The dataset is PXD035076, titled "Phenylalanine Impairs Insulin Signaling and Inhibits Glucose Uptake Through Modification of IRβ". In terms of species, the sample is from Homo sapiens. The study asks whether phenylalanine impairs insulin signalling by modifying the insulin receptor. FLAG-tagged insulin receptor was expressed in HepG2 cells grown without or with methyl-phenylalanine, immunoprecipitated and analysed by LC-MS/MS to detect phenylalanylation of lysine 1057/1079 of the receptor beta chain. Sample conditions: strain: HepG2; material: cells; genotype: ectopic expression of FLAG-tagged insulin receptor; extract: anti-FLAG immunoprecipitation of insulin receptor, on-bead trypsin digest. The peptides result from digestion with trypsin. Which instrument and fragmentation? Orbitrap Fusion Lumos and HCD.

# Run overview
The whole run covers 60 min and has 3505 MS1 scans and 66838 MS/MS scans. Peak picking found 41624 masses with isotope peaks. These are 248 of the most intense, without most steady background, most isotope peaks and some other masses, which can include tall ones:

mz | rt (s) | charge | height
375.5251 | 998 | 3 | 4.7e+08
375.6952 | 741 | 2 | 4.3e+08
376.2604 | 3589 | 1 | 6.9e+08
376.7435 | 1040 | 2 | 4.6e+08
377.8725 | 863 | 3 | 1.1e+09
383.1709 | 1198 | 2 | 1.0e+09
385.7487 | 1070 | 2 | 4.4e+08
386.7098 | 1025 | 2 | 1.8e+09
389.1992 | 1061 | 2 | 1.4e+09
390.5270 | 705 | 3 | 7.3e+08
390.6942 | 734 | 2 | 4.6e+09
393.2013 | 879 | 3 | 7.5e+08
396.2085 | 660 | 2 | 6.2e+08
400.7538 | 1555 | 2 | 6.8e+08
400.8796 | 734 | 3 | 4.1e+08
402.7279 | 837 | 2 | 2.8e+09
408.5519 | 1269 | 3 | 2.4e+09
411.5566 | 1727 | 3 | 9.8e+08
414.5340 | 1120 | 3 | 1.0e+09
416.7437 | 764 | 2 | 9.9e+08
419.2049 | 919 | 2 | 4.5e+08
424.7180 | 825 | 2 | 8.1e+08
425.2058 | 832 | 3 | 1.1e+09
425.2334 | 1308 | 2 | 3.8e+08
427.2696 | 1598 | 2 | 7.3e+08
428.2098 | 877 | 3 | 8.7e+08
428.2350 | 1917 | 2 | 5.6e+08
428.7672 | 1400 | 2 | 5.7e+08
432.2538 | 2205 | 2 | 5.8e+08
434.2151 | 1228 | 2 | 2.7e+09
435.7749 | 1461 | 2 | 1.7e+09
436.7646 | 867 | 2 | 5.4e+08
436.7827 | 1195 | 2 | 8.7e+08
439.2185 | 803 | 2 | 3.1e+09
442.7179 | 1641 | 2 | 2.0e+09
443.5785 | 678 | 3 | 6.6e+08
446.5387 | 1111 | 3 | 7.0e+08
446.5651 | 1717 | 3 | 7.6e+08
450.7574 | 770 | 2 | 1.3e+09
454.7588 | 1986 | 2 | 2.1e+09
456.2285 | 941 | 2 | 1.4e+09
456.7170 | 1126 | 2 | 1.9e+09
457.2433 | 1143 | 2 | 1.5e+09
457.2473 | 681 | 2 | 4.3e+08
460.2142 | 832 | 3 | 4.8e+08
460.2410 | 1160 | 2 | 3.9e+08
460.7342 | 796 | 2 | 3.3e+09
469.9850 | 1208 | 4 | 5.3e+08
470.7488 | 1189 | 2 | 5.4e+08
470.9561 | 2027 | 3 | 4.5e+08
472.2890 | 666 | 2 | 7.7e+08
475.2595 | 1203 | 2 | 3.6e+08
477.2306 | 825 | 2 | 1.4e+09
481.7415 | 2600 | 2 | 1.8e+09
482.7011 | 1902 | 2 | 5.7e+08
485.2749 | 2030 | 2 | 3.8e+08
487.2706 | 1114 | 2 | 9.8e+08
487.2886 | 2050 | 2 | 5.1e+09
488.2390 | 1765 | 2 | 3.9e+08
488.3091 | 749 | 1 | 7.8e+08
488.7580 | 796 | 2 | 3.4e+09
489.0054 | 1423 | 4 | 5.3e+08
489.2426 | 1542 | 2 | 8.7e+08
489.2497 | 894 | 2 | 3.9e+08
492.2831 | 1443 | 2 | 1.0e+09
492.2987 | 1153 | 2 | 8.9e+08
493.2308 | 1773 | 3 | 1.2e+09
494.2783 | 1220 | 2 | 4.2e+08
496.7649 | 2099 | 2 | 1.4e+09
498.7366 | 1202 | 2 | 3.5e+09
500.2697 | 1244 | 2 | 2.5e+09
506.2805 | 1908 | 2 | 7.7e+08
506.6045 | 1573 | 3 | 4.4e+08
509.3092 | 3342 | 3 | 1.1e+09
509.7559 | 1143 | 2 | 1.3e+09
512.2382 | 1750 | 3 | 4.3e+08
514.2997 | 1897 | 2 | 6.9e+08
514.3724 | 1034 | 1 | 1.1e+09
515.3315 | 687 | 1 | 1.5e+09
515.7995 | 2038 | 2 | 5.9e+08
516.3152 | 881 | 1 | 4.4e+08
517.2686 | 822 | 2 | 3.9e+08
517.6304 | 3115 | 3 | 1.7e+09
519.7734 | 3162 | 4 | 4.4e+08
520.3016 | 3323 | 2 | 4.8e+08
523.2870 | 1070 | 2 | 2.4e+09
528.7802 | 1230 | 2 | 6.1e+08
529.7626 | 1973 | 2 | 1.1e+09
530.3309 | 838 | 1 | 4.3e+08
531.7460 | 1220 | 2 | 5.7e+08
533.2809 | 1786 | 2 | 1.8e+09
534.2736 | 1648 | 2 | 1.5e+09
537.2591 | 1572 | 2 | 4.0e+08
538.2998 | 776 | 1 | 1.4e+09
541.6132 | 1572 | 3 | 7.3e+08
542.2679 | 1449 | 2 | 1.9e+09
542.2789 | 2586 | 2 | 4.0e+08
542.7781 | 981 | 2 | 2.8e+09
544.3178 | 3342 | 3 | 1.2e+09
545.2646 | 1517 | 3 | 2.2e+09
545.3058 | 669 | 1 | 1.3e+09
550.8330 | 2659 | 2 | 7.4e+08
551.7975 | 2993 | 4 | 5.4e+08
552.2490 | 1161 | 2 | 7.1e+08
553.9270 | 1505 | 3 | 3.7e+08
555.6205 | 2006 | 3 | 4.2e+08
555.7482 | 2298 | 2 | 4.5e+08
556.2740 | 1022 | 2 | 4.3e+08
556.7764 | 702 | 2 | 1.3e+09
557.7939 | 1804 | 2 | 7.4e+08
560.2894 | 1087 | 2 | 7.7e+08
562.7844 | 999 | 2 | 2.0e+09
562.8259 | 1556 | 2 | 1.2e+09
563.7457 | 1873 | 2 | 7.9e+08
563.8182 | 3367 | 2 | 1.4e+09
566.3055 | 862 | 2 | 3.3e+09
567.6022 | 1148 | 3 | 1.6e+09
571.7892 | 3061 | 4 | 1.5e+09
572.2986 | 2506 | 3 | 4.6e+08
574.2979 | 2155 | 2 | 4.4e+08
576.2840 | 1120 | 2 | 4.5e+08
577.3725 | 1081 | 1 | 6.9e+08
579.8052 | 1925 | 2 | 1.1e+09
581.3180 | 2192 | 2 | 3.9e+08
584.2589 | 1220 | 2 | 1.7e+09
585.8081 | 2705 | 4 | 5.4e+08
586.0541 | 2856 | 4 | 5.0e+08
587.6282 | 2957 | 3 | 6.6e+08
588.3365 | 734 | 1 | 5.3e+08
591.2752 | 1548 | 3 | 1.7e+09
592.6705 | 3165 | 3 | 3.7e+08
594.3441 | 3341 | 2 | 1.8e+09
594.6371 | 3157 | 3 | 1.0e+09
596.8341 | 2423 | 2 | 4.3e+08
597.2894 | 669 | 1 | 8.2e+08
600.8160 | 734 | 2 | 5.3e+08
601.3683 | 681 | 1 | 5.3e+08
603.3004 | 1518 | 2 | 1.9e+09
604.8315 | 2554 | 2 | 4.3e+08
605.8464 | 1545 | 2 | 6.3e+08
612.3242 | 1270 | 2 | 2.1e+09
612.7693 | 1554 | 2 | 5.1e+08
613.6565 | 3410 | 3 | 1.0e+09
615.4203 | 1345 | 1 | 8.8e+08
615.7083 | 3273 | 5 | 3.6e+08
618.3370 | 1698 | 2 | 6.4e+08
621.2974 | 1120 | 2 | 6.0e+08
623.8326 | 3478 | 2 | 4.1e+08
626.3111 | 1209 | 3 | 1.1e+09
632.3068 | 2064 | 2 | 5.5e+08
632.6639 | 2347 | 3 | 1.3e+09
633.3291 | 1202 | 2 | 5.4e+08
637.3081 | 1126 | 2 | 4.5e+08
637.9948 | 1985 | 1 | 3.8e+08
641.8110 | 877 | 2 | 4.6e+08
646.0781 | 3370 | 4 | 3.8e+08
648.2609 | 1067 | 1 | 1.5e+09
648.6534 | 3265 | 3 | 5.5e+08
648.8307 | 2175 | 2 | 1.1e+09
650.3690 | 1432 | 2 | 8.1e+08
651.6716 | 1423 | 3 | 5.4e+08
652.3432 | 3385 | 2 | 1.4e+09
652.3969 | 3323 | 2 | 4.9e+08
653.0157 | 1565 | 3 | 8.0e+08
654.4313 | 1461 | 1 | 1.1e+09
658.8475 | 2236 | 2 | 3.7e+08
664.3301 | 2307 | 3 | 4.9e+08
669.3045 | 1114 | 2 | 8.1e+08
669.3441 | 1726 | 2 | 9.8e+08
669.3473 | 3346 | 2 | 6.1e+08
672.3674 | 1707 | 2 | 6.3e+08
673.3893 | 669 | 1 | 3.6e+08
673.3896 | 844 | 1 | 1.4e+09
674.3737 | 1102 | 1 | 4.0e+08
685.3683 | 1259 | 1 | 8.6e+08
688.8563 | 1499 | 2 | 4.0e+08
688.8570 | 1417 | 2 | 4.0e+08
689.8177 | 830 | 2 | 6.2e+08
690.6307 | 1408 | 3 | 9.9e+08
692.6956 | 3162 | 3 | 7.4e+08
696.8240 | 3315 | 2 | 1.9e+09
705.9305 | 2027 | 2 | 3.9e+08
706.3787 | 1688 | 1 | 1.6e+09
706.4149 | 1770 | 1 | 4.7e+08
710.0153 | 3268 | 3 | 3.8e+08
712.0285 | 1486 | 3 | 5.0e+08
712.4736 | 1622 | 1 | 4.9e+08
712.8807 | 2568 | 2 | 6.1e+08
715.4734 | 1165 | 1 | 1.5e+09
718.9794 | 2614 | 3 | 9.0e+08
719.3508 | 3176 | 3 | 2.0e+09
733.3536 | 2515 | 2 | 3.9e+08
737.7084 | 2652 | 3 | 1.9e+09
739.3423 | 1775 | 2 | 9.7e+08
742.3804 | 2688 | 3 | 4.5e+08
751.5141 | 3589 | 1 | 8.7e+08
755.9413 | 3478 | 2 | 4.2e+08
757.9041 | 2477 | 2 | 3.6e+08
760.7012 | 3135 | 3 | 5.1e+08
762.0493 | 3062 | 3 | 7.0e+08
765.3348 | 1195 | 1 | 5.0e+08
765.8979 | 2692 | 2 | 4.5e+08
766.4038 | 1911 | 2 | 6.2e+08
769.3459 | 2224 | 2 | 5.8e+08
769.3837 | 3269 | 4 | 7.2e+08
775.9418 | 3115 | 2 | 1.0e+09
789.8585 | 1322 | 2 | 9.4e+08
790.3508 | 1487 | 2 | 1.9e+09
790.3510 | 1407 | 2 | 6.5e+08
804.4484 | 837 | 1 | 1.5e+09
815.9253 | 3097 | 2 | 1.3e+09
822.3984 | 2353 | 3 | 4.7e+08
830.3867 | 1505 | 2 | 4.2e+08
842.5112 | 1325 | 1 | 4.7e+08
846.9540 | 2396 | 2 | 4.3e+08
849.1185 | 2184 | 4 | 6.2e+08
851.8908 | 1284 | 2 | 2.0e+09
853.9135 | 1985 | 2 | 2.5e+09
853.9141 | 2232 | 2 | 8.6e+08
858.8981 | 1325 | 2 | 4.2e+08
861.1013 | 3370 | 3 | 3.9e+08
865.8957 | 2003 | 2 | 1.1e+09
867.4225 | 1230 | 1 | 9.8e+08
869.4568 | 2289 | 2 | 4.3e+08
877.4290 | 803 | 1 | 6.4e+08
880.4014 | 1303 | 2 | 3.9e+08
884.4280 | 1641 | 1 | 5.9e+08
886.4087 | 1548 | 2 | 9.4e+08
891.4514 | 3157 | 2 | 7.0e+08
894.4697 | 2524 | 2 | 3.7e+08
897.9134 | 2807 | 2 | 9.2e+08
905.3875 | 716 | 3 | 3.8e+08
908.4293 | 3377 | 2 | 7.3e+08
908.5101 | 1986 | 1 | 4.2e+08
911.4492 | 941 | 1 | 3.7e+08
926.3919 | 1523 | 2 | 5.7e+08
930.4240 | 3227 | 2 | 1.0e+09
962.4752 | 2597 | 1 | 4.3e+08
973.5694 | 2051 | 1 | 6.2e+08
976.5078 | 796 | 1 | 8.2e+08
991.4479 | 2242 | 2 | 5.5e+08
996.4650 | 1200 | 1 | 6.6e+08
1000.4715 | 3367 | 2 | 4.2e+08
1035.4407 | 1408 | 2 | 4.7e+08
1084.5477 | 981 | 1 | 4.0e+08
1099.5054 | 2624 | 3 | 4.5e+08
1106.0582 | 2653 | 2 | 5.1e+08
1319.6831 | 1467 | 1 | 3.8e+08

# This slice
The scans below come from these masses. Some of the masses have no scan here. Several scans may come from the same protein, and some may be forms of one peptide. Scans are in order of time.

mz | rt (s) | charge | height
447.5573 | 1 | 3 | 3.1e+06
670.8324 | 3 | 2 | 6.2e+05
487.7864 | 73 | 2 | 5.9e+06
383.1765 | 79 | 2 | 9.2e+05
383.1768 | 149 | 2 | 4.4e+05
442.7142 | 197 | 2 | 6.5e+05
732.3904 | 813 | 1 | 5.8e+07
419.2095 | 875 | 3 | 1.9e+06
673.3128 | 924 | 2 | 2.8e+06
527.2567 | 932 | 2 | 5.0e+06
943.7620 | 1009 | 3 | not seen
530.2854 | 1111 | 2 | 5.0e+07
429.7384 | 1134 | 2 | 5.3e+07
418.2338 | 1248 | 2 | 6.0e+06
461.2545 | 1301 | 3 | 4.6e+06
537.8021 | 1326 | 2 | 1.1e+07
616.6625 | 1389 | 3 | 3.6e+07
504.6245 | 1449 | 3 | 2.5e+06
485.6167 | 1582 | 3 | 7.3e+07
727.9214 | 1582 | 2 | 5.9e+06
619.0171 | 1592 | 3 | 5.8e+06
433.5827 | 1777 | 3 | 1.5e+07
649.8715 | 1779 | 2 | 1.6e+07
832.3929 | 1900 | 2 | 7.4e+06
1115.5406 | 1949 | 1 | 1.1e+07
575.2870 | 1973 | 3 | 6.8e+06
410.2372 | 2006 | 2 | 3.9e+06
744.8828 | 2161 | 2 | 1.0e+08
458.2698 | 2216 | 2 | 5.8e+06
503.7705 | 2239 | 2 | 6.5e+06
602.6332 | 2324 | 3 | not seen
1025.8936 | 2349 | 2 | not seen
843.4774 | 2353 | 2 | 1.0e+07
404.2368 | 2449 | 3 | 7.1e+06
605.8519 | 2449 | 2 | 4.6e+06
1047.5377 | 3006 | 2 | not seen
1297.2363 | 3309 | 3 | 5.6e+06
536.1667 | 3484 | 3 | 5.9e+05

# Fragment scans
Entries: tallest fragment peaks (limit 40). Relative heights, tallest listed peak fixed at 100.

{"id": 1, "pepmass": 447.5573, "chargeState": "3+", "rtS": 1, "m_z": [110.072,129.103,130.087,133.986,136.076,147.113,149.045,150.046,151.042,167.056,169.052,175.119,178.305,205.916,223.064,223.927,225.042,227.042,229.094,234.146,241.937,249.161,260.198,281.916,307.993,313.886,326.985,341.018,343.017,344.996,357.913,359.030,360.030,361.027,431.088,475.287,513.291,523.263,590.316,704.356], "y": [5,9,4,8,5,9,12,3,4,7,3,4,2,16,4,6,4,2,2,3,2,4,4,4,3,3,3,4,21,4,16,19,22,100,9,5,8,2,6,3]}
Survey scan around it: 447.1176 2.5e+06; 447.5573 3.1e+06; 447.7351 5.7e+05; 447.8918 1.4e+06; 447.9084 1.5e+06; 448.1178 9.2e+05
Top candidate: HKEQNNDSQLK, 90%
Protein: Structural maintenance of chromosomes protein 2 (SMC2, O95347)
Fragment ions:
m/z 110.072: imm(H)
m/z 129.103: y(1)-H2O
m/z 130.087: y(1)-NH3
m/z 147.113: y(1)
m/z 260.198: y(2)
m/z 475.287: y(4)
m/z 523.263: b(4)
m/z 590.316: y(5)
m/z 704.356: y(6)

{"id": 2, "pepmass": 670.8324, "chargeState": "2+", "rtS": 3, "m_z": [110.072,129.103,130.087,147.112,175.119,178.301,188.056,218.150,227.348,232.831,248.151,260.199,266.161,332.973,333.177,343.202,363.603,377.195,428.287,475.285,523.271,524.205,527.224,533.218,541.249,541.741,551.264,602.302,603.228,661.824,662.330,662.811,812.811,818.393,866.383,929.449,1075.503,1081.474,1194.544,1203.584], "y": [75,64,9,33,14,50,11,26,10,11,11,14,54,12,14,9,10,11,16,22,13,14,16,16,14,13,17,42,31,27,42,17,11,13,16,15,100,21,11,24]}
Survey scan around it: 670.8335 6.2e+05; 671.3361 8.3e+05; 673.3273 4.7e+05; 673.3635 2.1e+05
Same neutral mass as scan 1, at another charge and at about the same time. Shared peaks include that scan's b(4), y(1), y(2) and y(4).
Top candidate: HKEQNNDSQLK, 99%
Protein: Structural maintenance of chromosomes protein 2 (SMC2, O95347)
Fragment ions:
m/z 110.072: imm(H)
m/z 129.103: y(1)-H2O
m/z 130.087: y(1)-NH3
m/z 147.112: y(1)
m/z 248.151: b(2)-H2O
m/z 260.199: y(2)
m/z 266.161: b(2)
m/z 377.195: b(3)-H2O
m/z 475.285: y(4)
m/z 523.271: b(4)
m/z 602.302: y(10)²⁺
m/z 661.824: p-H2O²⁺
m/z 662.330: p-NH3²⁺
m/z 818.393: y(7)
m/z 866.383: b(7)
m/z 929.449: y(8)-NH3
m/z 1075.503: y(9)
m/z 1081.474: b(9)
m/z 1194.544: b(10)
m/z 1203.584: y(10)

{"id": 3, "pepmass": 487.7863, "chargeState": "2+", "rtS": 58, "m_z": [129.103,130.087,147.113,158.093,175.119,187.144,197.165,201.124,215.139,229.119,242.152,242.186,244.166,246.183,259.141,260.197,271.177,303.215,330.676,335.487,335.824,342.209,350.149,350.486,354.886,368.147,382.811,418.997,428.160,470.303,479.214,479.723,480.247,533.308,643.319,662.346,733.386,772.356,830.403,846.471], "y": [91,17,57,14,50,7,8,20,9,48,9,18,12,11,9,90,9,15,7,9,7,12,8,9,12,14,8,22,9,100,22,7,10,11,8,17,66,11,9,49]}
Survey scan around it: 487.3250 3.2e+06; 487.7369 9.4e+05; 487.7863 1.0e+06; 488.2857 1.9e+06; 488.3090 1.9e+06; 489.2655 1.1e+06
Top candidate: KLAETEKR, 99%
Protein: Rabankyrin-5 (ANKFY1, Q9P2R3)
Fragment ions:
m/z 158.093: y(1)-NH3
m/z 175.119: y(1)
m/z 242.186: b(2)
m/z 303.215: y(2)
m/z 533.308: y(4)
m/z 662.346: y(5)
m/z 733.386: y(6)
m/z 846.471: y(7)

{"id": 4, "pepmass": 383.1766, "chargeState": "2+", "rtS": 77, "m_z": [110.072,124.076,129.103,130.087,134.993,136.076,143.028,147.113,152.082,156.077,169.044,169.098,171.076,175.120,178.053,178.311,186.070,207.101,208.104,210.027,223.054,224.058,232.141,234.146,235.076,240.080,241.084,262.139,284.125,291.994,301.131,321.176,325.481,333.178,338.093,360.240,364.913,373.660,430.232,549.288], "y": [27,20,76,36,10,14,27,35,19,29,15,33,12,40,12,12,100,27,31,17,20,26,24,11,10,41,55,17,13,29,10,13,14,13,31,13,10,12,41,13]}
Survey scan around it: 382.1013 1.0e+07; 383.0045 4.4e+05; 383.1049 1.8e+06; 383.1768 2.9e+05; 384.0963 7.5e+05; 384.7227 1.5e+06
Top candidate: M(ox)STPADK, 99%
Protein: Serine/threonine-protein kinase RIO1 (RIOK1, Q9BRS2)
Fragment ions:
m/z 129.103: y(1)-H2O
m/z 130.087: y(1)-NH3
m/z 147.113: y(1)
m/z 171.076: b(2)-CH4SO
m/z 235.076: b(2)
m/z 262.139: y(2)
m/z 333.178: y(3)
m/z 430.232: y(4)

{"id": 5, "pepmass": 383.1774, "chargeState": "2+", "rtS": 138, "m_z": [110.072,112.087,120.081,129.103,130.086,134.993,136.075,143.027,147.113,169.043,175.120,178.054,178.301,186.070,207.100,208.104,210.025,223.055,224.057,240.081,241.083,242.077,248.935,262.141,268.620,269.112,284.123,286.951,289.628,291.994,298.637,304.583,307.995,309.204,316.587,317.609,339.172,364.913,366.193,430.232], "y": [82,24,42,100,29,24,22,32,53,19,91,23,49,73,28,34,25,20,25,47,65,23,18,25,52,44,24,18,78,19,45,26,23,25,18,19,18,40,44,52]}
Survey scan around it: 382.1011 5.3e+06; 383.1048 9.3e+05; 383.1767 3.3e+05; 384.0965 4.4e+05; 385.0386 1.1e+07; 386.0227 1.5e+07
The same precursor as scan 4. Shared peaks include scan 4's y(1), y(2) and y(4).
Top candidate: M(ox)STPADK, 90%
Protein: Serine/threonine-protein kinase RIO1 (RIOK1, Q9BRS2)
Fragment ions:
m/z 129.103: y(1)-H2O
m/z 130.086: y(1)-NH3
m/z 147.113: y(1)
m/z 262.141: y(2)
m/z 430.232: y(4)

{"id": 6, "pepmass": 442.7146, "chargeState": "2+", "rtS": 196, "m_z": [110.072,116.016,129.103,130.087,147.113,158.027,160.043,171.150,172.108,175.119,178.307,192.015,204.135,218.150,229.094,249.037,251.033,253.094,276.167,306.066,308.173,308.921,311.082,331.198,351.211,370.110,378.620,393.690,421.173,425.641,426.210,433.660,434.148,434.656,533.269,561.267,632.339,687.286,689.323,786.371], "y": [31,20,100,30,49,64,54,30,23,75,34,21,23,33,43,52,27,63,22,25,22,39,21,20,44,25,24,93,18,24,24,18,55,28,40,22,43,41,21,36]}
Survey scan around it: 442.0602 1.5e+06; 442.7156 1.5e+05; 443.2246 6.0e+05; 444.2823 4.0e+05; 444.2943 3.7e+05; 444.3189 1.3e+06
Top candidate: DHVQETR, 95%
Protein: RRP12-like protein (RRP12, Q5JTH9)
Fragment ions:
m/z 110.072: imm(H)
m/z 175.119: y(1)
m/z 253.094: b(2)
m/z 276.167: y(2)
m/z 533.269: y(4)
m/z 632.339: y(5)

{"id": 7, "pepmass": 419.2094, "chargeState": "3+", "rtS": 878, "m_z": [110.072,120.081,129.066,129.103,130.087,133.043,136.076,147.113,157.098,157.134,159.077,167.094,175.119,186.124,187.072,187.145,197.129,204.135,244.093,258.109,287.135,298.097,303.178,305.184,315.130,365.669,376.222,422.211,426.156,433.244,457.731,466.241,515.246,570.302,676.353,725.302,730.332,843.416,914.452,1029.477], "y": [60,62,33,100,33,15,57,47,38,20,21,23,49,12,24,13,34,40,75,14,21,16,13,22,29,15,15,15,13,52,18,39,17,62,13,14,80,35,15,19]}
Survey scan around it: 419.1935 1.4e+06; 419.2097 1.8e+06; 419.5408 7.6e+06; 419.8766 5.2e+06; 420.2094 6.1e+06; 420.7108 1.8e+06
Top candidate: unknown

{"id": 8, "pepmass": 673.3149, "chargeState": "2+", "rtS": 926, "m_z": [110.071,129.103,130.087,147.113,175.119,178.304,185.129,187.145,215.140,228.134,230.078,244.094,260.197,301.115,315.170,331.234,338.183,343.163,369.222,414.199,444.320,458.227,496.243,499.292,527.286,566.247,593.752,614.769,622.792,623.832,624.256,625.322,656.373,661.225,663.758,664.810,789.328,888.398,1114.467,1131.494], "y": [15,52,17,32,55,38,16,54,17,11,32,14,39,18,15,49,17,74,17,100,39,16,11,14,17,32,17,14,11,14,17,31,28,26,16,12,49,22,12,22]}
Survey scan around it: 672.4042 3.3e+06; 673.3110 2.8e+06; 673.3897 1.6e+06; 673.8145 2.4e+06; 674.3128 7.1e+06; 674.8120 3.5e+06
Top candidate: TLNEVKNY(ph)ER, 99%
Protein: Serine/threonine-protein kinase RIO1 (RIOK1, Q9BRS2)
Fragment ions:
m/z 175.119: y(1)
m/z 187.145: a(2)
m/z 215.140: b(2)
m/z 343.163: int(NEV)
m/z 458.227: b(4)
m/z 566.247: y(8)²⁺
m/z 622.792: y(9)²⁺
m/z 661.225: y(4)
m/z 664.810: p-NH3²⁺
m/z 789.328: y(5)
m/z 888.398: y(6)
m/z 1114.467: y(8)-NH3
m/z 1131.494: y(8)

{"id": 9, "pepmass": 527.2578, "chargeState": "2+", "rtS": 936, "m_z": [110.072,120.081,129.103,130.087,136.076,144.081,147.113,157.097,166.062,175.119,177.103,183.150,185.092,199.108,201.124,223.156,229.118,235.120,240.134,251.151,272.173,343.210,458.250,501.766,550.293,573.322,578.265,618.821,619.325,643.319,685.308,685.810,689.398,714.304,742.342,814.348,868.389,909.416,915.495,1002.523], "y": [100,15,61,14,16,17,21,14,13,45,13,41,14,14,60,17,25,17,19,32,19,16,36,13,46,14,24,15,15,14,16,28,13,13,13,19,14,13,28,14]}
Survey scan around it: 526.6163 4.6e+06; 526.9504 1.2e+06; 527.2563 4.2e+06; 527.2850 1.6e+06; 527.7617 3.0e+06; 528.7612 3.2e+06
Top candidate: no reliable match

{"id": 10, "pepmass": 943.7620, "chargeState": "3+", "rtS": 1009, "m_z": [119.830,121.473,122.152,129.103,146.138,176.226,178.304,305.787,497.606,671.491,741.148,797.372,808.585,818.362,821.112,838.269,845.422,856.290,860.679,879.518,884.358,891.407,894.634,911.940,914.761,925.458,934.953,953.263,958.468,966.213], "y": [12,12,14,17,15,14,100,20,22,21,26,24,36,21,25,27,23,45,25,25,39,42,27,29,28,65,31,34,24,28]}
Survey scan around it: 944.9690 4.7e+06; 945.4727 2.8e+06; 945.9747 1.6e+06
Top candidate: unknown

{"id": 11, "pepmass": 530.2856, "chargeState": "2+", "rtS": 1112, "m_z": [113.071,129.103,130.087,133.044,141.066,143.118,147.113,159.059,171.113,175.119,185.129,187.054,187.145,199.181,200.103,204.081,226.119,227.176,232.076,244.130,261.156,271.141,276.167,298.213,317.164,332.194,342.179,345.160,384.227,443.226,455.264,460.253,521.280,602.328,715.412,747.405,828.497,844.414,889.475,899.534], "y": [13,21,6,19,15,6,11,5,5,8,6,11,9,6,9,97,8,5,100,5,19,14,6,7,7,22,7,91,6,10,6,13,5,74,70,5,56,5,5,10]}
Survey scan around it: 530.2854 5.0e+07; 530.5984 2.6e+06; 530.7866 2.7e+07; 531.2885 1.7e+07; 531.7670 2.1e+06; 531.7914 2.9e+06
Top candidate: C(cam)ALLAAQANK, 99%
Protein: Rabankyrin-5 (ANKFY1, Q9P2R3)
Fragment ions:
m/z 129.103: y(1)-H2O
m/z 130.087: y(1)-NH3
m/z 133.044: a(1)
m/z 147.113: y(1)
m/z 185.129: int(AL)
m/z 199.181: int(LL-CO)
m/z 200.103: int(AQ)
m/z 204.081: a(2)
m/z 227.176: int(LL)
m/z 232.076: b(2)
m/z 244.130: y(2)-NH3
m/z 261.156: y(2)
m/z 271.141: int(AAQ)
m/z 298.213: int(ALL)
m/z 317.164: a(3)
m/z 332.194: y(3)
m/z 342.179: int(AAQA)
m/z 345.160: b(3)
m/z 384.227: int(LAAQ)
m/z 443.226: y(4)-NH3
m/z 460.253: y(4)
m/z 521.280: p-H2O²⁺
m/z 602.328: y(6)
m/z 715.412: y(7)
m/z 828.497: y(8)
m/z 899.534: y(9)

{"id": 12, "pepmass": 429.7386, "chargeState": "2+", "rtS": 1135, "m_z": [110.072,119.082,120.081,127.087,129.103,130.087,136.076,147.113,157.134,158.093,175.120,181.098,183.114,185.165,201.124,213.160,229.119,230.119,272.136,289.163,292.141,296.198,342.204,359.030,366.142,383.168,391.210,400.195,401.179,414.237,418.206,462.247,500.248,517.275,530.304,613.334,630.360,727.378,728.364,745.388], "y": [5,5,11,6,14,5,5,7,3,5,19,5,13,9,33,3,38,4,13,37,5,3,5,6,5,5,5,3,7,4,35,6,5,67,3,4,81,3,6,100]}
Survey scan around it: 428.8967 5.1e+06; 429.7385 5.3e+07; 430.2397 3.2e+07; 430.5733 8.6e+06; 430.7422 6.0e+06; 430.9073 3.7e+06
Top candidate: IDIVENR, 95%
Fragment ions:
m/z 158.093: y(1)-NH3
m/z 175.120: y(1)
m/z 185.165: int(IV-CO)
m/z 201.124: a(2)
m/z 213.160: int(IV)
m/z 229.119: b(2)
m/z 272.136: y(2)-NH3
m/z 289.163: y(2)
m/z 342.204: b(3)
m/z 400.195: y(3)-H2O
m/z 401.179: y(3)-NH3
m/z 418.206: y(3)
m/z 500.248: y(4)-NH3
m/z 517.275: y(4)
m/z 613.334: y(5)-NH3
m/z 630.360: y(5)
m/z 727.378: y(6)-H2O
m/z 728.364: y(6)-NH3
m/z 745.388: y(6)

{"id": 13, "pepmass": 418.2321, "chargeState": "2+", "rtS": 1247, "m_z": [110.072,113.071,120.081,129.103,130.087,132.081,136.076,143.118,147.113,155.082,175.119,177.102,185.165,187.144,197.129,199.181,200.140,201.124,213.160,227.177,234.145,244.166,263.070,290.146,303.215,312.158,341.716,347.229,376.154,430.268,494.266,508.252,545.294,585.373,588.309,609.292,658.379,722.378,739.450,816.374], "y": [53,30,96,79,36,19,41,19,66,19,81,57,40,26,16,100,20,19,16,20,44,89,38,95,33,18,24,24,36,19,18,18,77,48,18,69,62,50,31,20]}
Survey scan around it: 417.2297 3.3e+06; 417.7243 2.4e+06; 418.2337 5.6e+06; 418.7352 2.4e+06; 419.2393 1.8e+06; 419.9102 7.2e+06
Top candidate: LLDM(ox)LSK, 90%
Protein: Rabankyrin-5 (ANKFY1, Q9P2R3)
Fragment ions:
m/z 129.103: y(1)-H2O
m/z 130.087: y(1)-NH3
m/z 147.113: y(1)
m/z 199.181: a(2)
m/z 227.177: b(2)
m/z 234.145: y(2)
m/z 347.229: y(3)
m/z 376.154: int(LDM(ox))
m/z 430.268: y(4)-CH4SO
m/z 494.266: y(4)
m/z 545.294: y(5)-CH4SO
m/z 609.292: y(5)
m/z 658.379: y(6)-CH4SO
m/z 722.378: y(6)

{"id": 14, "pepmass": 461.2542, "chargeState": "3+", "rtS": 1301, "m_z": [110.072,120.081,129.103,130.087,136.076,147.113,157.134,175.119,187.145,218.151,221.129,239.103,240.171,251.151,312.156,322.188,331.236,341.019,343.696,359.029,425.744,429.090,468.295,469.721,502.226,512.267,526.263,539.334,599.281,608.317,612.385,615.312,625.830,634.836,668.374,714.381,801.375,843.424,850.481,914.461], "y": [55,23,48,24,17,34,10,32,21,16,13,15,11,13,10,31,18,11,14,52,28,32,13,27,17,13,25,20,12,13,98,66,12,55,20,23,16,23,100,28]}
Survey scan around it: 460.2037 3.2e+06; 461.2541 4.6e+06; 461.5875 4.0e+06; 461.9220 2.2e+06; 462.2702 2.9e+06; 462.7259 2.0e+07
Top candidate: (fo)-VAVTVMDVAHLAK, 35%
Protein: RRP12-like protein (RRP12, Q5JTH9), if the peptide is right
Fragment ions:
m/z 110.072: imm(H)
m/z 129.103: y(1)-H2O
m/z 130.087: y(1)-NH3
m/z 147.113: y(1)
m/z 218.151: y(2)
m/z 322.188: int(AHL)
m/z 331.236: y(3)
m/z 468.295: y(4)
m/z 526.263: b(10)²⁺
m/z 539.334: y(5)
m/z 843.424: b(8)
m/z 914.461: b(9)

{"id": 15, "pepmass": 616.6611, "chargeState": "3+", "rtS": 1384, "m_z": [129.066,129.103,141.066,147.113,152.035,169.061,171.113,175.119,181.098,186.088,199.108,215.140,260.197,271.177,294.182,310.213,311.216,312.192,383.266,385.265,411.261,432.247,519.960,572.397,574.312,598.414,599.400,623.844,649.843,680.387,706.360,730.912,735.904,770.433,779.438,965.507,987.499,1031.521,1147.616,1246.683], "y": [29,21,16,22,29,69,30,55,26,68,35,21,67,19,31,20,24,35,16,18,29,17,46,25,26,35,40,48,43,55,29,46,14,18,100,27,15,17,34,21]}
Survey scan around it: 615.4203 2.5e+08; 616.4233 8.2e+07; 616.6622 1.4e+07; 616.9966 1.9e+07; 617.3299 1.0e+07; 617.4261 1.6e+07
Top candidate: not identified

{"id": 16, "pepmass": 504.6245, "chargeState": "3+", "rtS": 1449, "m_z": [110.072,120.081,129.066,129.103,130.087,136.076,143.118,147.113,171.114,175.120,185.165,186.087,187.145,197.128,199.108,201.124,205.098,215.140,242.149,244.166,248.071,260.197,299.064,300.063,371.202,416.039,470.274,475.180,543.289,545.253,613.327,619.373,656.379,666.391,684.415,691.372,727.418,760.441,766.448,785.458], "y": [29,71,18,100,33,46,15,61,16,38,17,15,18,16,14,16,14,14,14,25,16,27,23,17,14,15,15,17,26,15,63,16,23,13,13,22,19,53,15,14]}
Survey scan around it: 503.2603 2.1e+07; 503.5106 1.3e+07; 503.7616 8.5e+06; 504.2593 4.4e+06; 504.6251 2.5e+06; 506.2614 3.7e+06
Top candidate: RLE(cam)SIATTLVSHK, 45% / (cam)-RLESIATTLVSHK, 20%
Protein: Rabankyrin-5 (ANKFY1, Q9P2R3), if the peptide is right
Fragment ions, taking the likeliest candidate:
m/z 110.072: imm(H)
m/z 129.103: y(1)-H2O
m/z 130.087: y(1)-NH3
m/z 147.113: y(1)
m/z 371.202: y(3)
m/z 470.274: y(4)
m/z 543.289: b(4)
m/z 613.327: y(11)-NH3²⁺
m/z 656.379: b(5)
m/z 666.391: y(6)-H2O
m/z 684.415: y(6)
m/z 727.418: b(6)
m/z 785.458: y(7)

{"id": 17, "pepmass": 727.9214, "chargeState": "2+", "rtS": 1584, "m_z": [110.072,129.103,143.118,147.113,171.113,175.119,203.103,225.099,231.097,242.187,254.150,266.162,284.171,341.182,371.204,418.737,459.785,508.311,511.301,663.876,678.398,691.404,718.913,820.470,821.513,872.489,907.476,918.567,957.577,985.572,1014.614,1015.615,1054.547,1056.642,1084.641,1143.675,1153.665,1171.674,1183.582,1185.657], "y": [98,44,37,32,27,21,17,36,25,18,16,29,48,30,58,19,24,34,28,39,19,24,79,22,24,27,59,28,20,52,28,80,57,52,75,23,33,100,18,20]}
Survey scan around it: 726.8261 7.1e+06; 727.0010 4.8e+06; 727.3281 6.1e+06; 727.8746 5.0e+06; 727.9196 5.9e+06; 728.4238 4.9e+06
Top candidate: RLESIATTLVSHK, 99%
Protein: Rabankyrin-5 (ANKFY1, Q9P2R3)
Fragment ions:
m/z 110.072: imm(H)
m/z 129.103: y(1)-H2O
m/z 147.113: y(1)
m/z 203.103: int(TT)
m/z 225.099: int(SH)
m/z 266.162: y(2)-H2O
m/z 284.171: y(2)
m/z 371.204: y(3)
m/z 718.913: p-H2O²⁺
m/z 872.489: b(8)
m/z 957.577: a(9)
m/z 985.572: b(9)
m/z 1056.642: a(10)
m/z 1084.641: b(10)
m/z 1143.675: a(11)
m/z 1153.665: b(11)-H2O
m/z 1171.674: b(11)
m/z 1185.657: y(11)

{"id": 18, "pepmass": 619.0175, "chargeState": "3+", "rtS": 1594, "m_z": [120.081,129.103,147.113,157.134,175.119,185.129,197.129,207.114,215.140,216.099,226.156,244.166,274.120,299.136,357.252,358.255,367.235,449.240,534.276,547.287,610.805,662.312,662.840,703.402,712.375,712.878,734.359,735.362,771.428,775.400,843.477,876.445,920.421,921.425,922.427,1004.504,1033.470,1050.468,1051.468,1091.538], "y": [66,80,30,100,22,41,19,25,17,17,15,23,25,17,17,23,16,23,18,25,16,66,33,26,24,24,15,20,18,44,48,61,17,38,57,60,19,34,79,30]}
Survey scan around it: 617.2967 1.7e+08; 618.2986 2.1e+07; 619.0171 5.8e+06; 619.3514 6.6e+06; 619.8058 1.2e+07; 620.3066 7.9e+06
Top candidate: KIESIAELQPKPYNPK, 90%
Protein: SLIT and NTRK-like protein 5 (SLITRK5, O94991)
Fragment ions:
m/z 129.103: y(1)-H2O
m/z 147.113: y(1)
m/z 226.156: y(2)-H2O
m/z 244.166: y(2)
m/z 771.428: b(7)
m/z 843.477: y(7)

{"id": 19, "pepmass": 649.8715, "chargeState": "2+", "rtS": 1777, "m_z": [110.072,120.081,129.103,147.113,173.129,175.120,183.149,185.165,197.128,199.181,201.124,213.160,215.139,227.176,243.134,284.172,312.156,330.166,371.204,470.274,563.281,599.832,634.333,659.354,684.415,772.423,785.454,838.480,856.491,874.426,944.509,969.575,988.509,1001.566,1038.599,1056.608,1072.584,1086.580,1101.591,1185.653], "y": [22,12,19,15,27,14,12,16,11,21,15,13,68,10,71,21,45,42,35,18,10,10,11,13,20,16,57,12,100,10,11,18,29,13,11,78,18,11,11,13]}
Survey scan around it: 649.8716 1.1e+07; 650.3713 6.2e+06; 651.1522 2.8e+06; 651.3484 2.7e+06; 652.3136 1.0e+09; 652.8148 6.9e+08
Relative to scan 17, this peptide measures about 156.10 Da lighter. Recurring here: that scan's y(1), y(2), y(3) and y(11).
Top candidate: LESIATTLVSHK, 99%
Protein: Rabankyrin-5 (ANKFY1, Q9P2R3)
Fragment ions:
m/z 110.072: imm(H)
m/z 129.103: y(1)-H2O
m/z 147.113: y(1)
m/z 173.129: int(SI-CO)
m/z 185.165: int(LV-CO)
m/z 201.124: int(SI)
m/z 213.160: int(LV)
m/z 215.139: a(2)
m/z 243.134: b(2)
m/z 284.172: y(2)
m/z 312.156: b(3)-H2O
m/z 330.166: b(3)
m/z 371.204: y(3)
m/z 470.274: y(4)
m/z 785.454: y(7)
m/z 838.480: y(8)-H2O
m/z 856.491: y(8)
m/z 969.575: y(9)
m/z 1038.599: y(10)-H2O
m/z 1056.608: y(10)
m/z 1185.653: y(11)

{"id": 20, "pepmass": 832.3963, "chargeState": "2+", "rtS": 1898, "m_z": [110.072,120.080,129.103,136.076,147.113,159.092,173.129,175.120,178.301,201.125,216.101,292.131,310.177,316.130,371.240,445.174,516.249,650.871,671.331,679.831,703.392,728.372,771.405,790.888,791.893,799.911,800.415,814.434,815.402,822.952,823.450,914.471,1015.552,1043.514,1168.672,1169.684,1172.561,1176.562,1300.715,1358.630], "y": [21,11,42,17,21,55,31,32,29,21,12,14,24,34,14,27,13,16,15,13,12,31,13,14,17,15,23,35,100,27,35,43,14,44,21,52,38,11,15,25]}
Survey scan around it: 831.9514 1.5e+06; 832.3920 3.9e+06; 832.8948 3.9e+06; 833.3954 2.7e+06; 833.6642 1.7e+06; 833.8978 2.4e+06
Top candidate: KEDFSSM(ox)SAQ(deam)LLYK, 55%
Protein: Rabankyrin-5 (ANKFY1, Q9P2R3), if the peptide is right
Fragment ions:
m/z 120.080: imm(F)
m/z 129.103: y(1)-H2O
m/z 136.076: imm(Y)
m/z 147.113: y(1)
m/z 310.177: y(2)
m/z 823.450: y(7)

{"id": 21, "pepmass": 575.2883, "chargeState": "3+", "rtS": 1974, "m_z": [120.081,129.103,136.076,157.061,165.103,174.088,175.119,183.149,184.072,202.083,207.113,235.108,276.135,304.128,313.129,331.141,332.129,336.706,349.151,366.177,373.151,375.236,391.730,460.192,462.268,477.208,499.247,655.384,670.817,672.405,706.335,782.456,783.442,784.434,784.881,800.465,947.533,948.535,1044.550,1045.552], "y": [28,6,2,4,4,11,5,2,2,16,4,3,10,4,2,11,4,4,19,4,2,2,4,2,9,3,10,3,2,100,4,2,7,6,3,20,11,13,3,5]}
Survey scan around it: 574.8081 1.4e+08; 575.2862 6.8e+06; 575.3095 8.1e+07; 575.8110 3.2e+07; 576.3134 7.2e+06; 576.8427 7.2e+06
Top candidate: GVGVALDDPYENYRR, 70%
Protein: Calcium homeostasis endoplasmic reticulum protein (CHERP, Q8IWX8), if the peptide is right
Fragment ions:
m/z 129.103: a(2)
m/z 136.076: imm(Y)
m/z 175.119: y(1)
m/z 499.247: y(7)²⁺
m/z 670.817: y(10)²⁺
m/z 706.335: y(11)²⁺
Likely interfering peptide: NSFQPISSLR, charge 2, m/z 574.81; its peaks: b(2) 202.083, b(3) 349.151, y(3) 375.236, y(4) 462.268, b(4) 477.208, y(6) 672.405, y(7) 800.465, y(8) 947.533

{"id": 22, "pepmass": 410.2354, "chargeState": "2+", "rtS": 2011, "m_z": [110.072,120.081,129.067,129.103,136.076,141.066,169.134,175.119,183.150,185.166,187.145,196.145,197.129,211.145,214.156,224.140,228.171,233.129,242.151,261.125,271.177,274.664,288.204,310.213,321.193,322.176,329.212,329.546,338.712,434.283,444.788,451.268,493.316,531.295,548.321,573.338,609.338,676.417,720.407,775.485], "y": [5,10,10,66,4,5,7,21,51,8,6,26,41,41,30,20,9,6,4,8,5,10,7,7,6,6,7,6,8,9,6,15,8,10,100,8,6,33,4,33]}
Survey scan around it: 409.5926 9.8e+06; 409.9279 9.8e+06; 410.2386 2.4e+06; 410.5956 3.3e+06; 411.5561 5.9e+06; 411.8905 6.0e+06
Top candidate: LLDMLSK, 60%
Protein: Rabankyrin-5 (ANKFY1, Q9P2R3), if the peptide is right
Fragment ions:
m/z 129.103: y(1)-H2O
m/z 329.212: y(3)-H2O
Likely interfering peptide: QLPLVKPYLR, charge 3, m/z 409.59; its peaks: y(1) 175.119, b(2) 242.151, y(2) 288.204, y(3) 451.268, y(4) 548.321, y(5) 676.417, y(6) 775.485

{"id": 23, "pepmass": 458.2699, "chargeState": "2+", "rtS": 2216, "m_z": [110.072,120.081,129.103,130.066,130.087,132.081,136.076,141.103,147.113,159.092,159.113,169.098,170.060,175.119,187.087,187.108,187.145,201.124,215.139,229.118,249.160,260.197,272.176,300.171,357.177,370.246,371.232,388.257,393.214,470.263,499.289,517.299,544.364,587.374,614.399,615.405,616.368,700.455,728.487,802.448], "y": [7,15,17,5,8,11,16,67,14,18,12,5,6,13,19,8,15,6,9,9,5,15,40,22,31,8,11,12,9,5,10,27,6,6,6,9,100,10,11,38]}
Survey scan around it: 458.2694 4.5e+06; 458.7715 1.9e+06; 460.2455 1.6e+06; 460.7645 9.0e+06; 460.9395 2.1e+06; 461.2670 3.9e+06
Top candidate: LWVEQLK, 99%
Protein: SLIT and NTRK-like protein 5 (SLITRK5, O94991)
Fragment ions:
m/z 129.103: y(1)-H2O
m/z 130.087: y(1)-NH3
m/z 147.113: y(1)
m/z 159.092: imm(W)
m/z 201.124: int(VE-CO)
m/z 229.118: int(VE)
m/z 260.197: y(2)
m/z 272.176: a(2)
m/z 300.171: b(2)
m/z 357.177: int(VEQ)
m/z 370.246: y(3)-H2O
m/z 371.232: y(3)-NH3
m/z 388.257: y(3)
m/z 393.214: y(6)-NH3²⁺
m/z 470.263: int(VEQL)
m/z 499.289: y(4)-H2O
m/z 517.299: y(4)
m/z 616.368: y(5)
m/z 802.448: y(6)

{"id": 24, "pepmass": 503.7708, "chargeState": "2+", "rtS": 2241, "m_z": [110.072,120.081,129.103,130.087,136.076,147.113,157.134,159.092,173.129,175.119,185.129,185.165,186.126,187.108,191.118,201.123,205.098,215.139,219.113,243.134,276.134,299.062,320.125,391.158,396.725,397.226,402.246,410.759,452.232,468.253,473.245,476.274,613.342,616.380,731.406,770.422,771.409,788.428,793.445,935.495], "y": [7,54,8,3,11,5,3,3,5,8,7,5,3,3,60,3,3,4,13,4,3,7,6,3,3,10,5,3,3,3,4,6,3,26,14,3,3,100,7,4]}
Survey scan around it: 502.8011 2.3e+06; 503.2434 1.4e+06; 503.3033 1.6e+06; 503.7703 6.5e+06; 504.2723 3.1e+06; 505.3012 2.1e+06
Top candidate: AFGDLTNLR, 99%
Protein: SLIT and NTRK-like protein 5 (SLITRK5, O94991)
Fragment ions:
m/z 120.081: imm(F)
m/z 175.119: y(1)
m/z 191.118: a(2)
m/z 205.098: int(FG)
m/z 215.139: int(LT)
m/z 219.113: b(2)
m/z 276.134: b(3)
m/z 320.125: int(FGD)
m/z 391.158: b(4)
m/z 402.246: y(3)
m/z 468.253: y(8)²⁺
m/z 616.380: y(5)
m/z 731.406: y(6)
m/z 770.422: y(7)-H2O
m/z 788.428: y(7)
m/z 935.495: y(8)

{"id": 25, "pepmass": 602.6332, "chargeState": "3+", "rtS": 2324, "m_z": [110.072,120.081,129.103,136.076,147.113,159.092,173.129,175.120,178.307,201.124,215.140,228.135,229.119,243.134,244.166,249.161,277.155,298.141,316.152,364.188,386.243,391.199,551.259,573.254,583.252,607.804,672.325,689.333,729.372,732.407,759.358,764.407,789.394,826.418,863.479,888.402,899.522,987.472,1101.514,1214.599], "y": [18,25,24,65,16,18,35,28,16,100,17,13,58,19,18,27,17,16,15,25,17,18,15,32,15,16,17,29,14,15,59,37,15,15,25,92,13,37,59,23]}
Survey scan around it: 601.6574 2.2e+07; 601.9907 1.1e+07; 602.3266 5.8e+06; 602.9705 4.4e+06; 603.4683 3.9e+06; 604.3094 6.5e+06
Top candidate: VESIYLNVESVC(cam)THR, 99%
Protein: 6-phosphofructo-2-kinase/fructose-2,6-bisphosphatase 3 (PFKFB3, Q16875)
Fragment ions:
m/z 110.072: imm(H)
m/z 136.076: imm(Y)
m/z 175.120: y(1)
m/z 201.124: a(2)
m/z 228.135: int(LN)
m/z 229.119: b(2)
m/z 249.161: int(IY-CO)
m/z 277.155: int(IY)
m/z 298.141: b(3)-H2O
m/z 316.152: b(3)
m/z 364.188: int(SIY)
m/z 391.199: int(YLN)
m/z 551.259: y(9)²⁺
m/z 573.254: y(4)
m/z 607.804: y(10)²⁺
m/z 672.325: y(5)
m/z 689.333: y(11)²⁺
m/z 759.358: y(6)
m/z 789.394: y(13)²⁺
m/z 888.402: y(7)
m/z 987.472: y(8)
m/z 1101.514: y(9)
m/z 1214.599: y(10)

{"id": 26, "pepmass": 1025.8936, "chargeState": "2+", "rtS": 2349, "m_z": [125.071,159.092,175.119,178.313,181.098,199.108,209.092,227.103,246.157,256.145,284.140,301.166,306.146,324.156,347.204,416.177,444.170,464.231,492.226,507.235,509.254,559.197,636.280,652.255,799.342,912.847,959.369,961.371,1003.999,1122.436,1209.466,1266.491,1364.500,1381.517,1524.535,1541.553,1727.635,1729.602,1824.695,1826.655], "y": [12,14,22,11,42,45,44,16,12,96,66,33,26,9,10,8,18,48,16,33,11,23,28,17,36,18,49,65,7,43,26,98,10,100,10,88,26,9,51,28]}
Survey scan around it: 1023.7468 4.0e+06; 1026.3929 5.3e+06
Top candidate: EPPWC(cam)DGSYC(cam)YEC(cam)TAR, 99%
Protein: Rabankyrin-5 (ANKFY1, Q9P2R3)
Fragment ions:
m/z 159.092: imm(W)
m/z 175.119: y(1)
m/z 199.108: a(2)
m/z 209.092: b(2)-H2O
m/z 227.103: b(2)
m/z 246.157: y(2)
m/z 256.145: int(PW-CO)
m/z 284.140: int(PW)
m/z 306.146: b(3)-H2O
m/z 324.156: b(3)
m/z 347.204: y(3)
m/z 444.170: int(PWC(cam))
m/z 492.226: b(4)-H2O
m/z 507.235: y(4)
m/z 559.197: int(PWC(cam)D)
m/z 636.280: y(5)
m/z 652.255: b(5)-H2O
m/z 799.342: y(6)
m/z 912.847: y(14)²⁺
m/z 959.369: y(7)
m/z 961.371: y(15)²⁺
m/z 1122.436: y(8)
m/z 1209.466: y(9)
m/z 1266.491: y(10)
m/z 1364.500: y(11)-NH3
m/z 1381.517: y(11)
m/z 1524.535: y(12)-NH3
m/z 1541.553: y(12)
m/z 1727.635: y(13)
m/z 1824.695: y(14)

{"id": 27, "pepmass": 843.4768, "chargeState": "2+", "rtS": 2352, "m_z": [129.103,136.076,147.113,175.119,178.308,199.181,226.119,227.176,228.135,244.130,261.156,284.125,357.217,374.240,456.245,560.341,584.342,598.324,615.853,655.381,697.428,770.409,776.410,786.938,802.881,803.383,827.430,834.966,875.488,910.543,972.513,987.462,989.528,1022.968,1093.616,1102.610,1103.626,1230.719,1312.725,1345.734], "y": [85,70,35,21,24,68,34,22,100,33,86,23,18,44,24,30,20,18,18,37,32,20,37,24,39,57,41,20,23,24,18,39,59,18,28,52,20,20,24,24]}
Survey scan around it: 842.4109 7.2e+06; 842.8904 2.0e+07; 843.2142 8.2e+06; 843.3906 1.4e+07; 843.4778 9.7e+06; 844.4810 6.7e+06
Top candidate: INLDKLNVTDSVINK, 99%
Protein: Serine/threonine-protein kinase RIO1 (RIOK1, Q9BRS2)
Fragment ions:
m/z 129.103: y(1)-H2O
m/z 147.113: y(1)
m/z 228.135: b(2)
m/z 244.130: y(2)-NH3
m/z 261.156: y(2)
m/z 357.217: y(3)-NH3
m/z 374.240: y(3)
m/z 456.245: b(4)
m/z 560.341: y(5)
m/z 584.342: b(5)
m/z 598.324: b(11)-H2O²⁺
m/z 615.853: y(11)²⁺
m/z 697.428: b(6)
m/z 770.409: b(14)²⁺
m/z 776.410: y(7)
m/z 786.938: y(14)²⁺
m/z 834.966: p-NH3²⁺
m/z 875.488: y(8)
m/z 910.543: b(8)
m/z 972.513: y(9)-NH3
m/z 989.528: y(9)
m/z 1102.610: y(10)
m/z 1230.719: y(11)
m/z 1312.725: b(12)
m/z 1345.734: y(12)

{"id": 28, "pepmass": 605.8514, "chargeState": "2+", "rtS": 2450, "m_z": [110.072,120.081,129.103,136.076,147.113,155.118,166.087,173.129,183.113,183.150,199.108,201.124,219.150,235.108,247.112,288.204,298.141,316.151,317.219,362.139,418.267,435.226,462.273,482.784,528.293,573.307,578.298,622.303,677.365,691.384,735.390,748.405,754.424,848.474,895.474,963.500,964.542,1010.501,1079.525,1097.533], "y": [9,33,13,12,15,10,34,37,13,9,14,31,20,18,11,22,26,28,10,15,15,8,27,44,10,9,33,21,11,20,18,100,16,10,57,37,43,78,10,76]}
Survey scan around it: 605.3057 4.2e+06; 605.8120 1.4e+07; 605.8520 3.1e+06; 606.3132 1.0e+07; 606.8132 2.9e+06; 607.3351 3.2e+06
Top candidate: FVPLTHLDLR, 90%
Protein: SLIT and NTRK-like protein 5 (SLITRK5, O94991) (or a close relative)
Fragment ions:
m/z 110.072: imm(H)
m/z 120.081: imm(F)
m/z 219.150: a(2)
m/z 288.204: y(2)
m/z 482.784: y(8)²⁺
m/z 677.365: b(6)-H2O
m/z 754.424: y(6)
m/z 964.542: y(8)
Likely interfering peptide: LSDFGLC(cam)TGLK, charge 2, m/z 605.81; its peaks: y(1) 147.113, b(2) 201.124, b(3) 316.151, y(3) 317.219, y(4) 418.267, y(5) 578.298, y(6) 691.384, y(7) 748.405, y(8) 895.474, y(9) 1010.501, y(10) 1097.533

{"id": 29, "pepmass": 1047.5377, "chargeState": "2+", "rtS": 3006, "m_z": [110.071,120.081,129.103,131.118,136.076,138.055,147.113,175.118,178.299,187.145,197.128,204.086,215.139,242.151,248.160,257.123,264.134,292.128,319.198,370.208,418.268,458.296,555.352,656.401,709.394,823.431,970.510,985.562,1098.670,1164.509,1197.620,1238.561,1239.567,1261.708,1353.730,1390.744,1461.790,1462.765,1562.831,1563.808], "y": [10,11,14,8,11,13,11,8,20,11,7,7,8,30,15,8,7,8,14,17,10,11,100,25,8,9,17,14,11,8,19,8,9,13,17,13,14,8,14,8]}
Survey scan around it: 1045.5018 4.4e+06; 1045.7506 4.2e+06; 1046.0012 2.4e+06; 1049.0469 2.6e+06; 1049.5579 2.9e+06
Top candidate: LGVNN(deam)NQGVNIFNYQVATK, 35% / LGVN(deam)NNQGVNIFNYQVATK, 30% / LGVNNN(deam)QGVNIFNYQVATK, 25% / LGVNNNQ(deam)GVNIFNYQVATK, 5%
Protein: Rabankyrin-5 (ANKFY1, Q9P2R3)
Fragment ions, taking the likeliest candidate:
m/z 120.081: imm(F)
m/z 129.103: y(1)-H2O
m/z 136.076: imm(Y)
m/z 147.113: y(1)
m/z 248.160: y(2)
m/z 319.198: y(3)
m/z 418.268: y(4)
m/z 709.394: y(6)
m/z 823.431: y(7)
m/z 970.510: y(8)
m/z 1197.620: y(10)
m/z 1353.730: y(12)

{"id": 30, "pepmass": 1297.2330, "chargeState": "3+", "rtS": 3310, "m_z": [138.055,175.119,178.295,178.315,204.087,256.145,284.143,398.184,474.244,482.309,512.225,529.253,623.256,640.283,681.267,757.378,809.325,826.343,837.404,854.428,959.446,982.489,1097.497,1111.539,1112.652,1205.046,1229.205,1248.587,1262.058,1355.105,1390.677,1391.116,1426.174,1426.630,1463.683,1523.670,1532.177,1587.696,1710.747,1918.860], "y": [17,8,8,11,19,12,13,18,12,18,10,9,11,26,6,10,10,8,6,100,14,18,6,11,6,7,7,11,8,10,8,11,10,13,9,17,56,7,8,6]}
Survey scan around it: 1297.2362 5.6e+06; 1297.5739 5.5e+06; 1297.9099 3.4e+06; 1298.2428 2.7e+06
Top candidate: DAPWNN(deam)QPDAAWNSQFEGPWNSQHEQPPWGGGQR, 15% / DAPWN(deam)NQPDAAWNSQFEGPWNSQHEQPPWGGGQR, 15% / DAPWNNQPDAAWN(deam)SQFEGPWNSQHEQPPWGGGQR, 15% / DAPWNNQPDAAWNSQFEGPWNSQHEQPPWGGGQR as its M+1 isotope, 15%
Protein: Calcium homeostasis endoplasmic reticulum protein (CHERP, Q8IWX8), if the peptide is right
Fragment ions, taking the likeliest candidate:
m/z 175.119: y(1)
m/z 398.184: int(PWN)
m/z 474.244: y(5)
m/z 681.267: b(6)-H2O
m/z 757.378: y(7)
m/z 809.325: b(7)-H2O
m/z 837.404: y(8)-NH3
m/z 854.428: y(8)
m/z 959.446: y(17)²⁺
m/z 982.489: y(9)
m/z 1097.497: y(19)²⁺
m/z 1111.539: y(10)
m/z 1205.046: y(21)²⁺
m/z 1248.587: y(11)
m/z 1262.058: y(22)²⁺
m/z 1355.105: y(23)²⁺
m/z 1463.683: y(13)
m/z 1523.670: y(27)-NH3²⁺
m/z 1532.177: y(27)²⁺
m/z 1587.696: y(28)-NH3²⁺
m/z 1710.747: y(30)²⁺

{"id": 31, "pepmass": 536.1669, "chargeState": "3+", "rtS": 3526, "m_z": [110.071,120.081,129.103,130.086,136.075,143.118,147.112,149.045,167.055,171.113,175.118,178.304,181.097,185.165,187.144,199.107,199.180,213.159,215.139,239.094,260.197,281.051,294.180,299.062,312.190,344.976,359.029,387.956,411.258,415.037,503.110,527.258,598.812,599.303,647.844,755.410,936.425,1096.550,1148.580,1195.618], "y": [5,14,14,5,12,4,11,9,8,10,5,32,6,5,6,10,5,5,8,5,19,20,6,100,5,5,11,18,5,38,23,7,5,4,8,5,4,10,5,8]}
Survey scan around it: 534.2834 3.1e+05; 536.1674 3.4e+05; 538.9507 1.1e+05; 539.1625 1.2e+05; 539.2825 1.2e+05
Top candidate: no confident match

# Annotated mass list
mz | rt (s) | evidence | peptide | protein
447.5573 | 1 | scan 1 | HKEQNNDSQLK | SMC2
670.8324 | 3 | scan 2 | HKEQNNDSQLK | SMC2
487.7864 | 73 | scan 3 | KLAETEKR | ANKFY1
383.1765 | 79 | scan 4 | M(ox)STPADK | RIOK1
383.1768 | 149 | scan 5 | M(ox)STPADK | RIOK1
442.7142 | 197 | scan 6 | DHVQETR | RRP12
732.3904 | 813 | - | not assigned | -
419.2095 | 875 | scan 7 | not assigned | -
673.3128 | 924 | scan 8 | TLNEVKNY(ph)ER | RIOK1
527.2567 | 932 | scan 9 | not assigned | -
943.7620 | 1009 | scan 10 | not assigned | -
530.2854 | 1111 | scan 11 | C(cam)ALLAAQANK | ANKFY1
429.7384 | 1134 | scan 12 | IDIVENR | -
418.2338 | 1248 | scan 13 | LLDM(ox)LSK | ANKFY1
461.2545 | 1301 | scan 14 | (fo)-VAVTVMDVAHLAK (only a guess) | RRP12, if the peptide is right
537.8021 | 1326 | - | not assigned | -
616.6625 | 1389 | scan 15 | not assigned | -
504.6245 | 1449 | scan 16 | RLE(cam)SIATTLVSHK (only a guess) | ANKFY1, if the peptide is right
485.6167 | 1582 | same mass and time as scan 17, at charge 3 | RLESIATTLVSHK | ANKFY1
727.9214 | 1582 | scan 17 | RLESIATTLVSHK | ANKFY1
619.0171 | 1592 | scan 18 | KIESIAELQPKPYNPK | SLITRK5
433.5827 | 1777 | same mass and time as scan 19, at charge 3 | LESIATTLVSHK | ANKFY1
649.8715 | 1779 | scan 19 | LESIATTLVSHK | ANKFY1
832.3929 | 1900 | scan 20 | KEDFSSM(ox)SAQ(deam)LLYK (uncertain) | ANKFY1, if the peptide is right
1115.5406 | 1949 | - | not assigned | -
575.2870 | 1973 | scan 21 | GVGVALDDPYENYRR (uncertain) | CHERP, if the peptide is right
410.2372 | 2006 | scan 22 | LLDMLSK (uncertain) | ANKFY1, if the peptide is right
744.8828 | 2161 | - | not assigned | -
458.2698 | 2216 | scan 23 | LWVEQLK | SLITRK5
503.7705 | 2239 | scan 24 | AFGDLTNLR | SLITRK5
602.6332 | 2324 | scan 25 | VESIYLNVESVC(cam)THR | PFKFB3
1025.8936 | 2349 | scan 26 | EPPWC(cam)DGSYC(cam)YEC(cam)TAR | ANKFY1
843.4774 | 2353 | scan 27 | INLDKLNVTDSVINK | RIOK1
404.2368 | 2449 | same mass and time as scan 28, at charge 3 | FVPLTHLDLR | SLITRK5 (or a close relative)
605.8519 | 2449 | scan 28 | FVPLTHLDLR | SLITRK5 (or a close relative)
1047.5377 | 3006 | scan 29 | LGVNN(deam)NQGVNIFNYQVATK (site uncertain) | ANKFY1
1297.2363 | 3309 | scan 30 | DAPWNN(deam)QPDAAWNSQFEGPWNSQHEQPPWGGGQR (only a guess) | CHERP, if the peptide is right
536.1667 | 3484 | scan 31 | not assigned | -

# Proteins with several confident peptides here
- Scans 3, 11, 13, 17, 19, 26 and 29: 7 peptides of Rabankyrin-5 (ANKFY1, Q9P2R3). These scans cover residues 26-43, 267-279, 1070-1088 and 1094-1116 of its 1169 residues. Scans 16, 20 and 22 may belong here too.
- Scans 4, 5, 8 and 27: 3 peptides of Serine/threonine-protein kinase RIO1 (RIOK1, Q9BRS2). These scans cover residues 105-111, 120-134 and 433-442 of its 568 residues.
- Scans 18, 23, 24 and 28: 4 peptides of SLIT and NTRK-like protein 5 (SLITRK5, O94991). These scans cover residues 199-208, 397-412, 452-460 and 576-582 of its 958 residues. 1 of the peptides could also come from a close relative.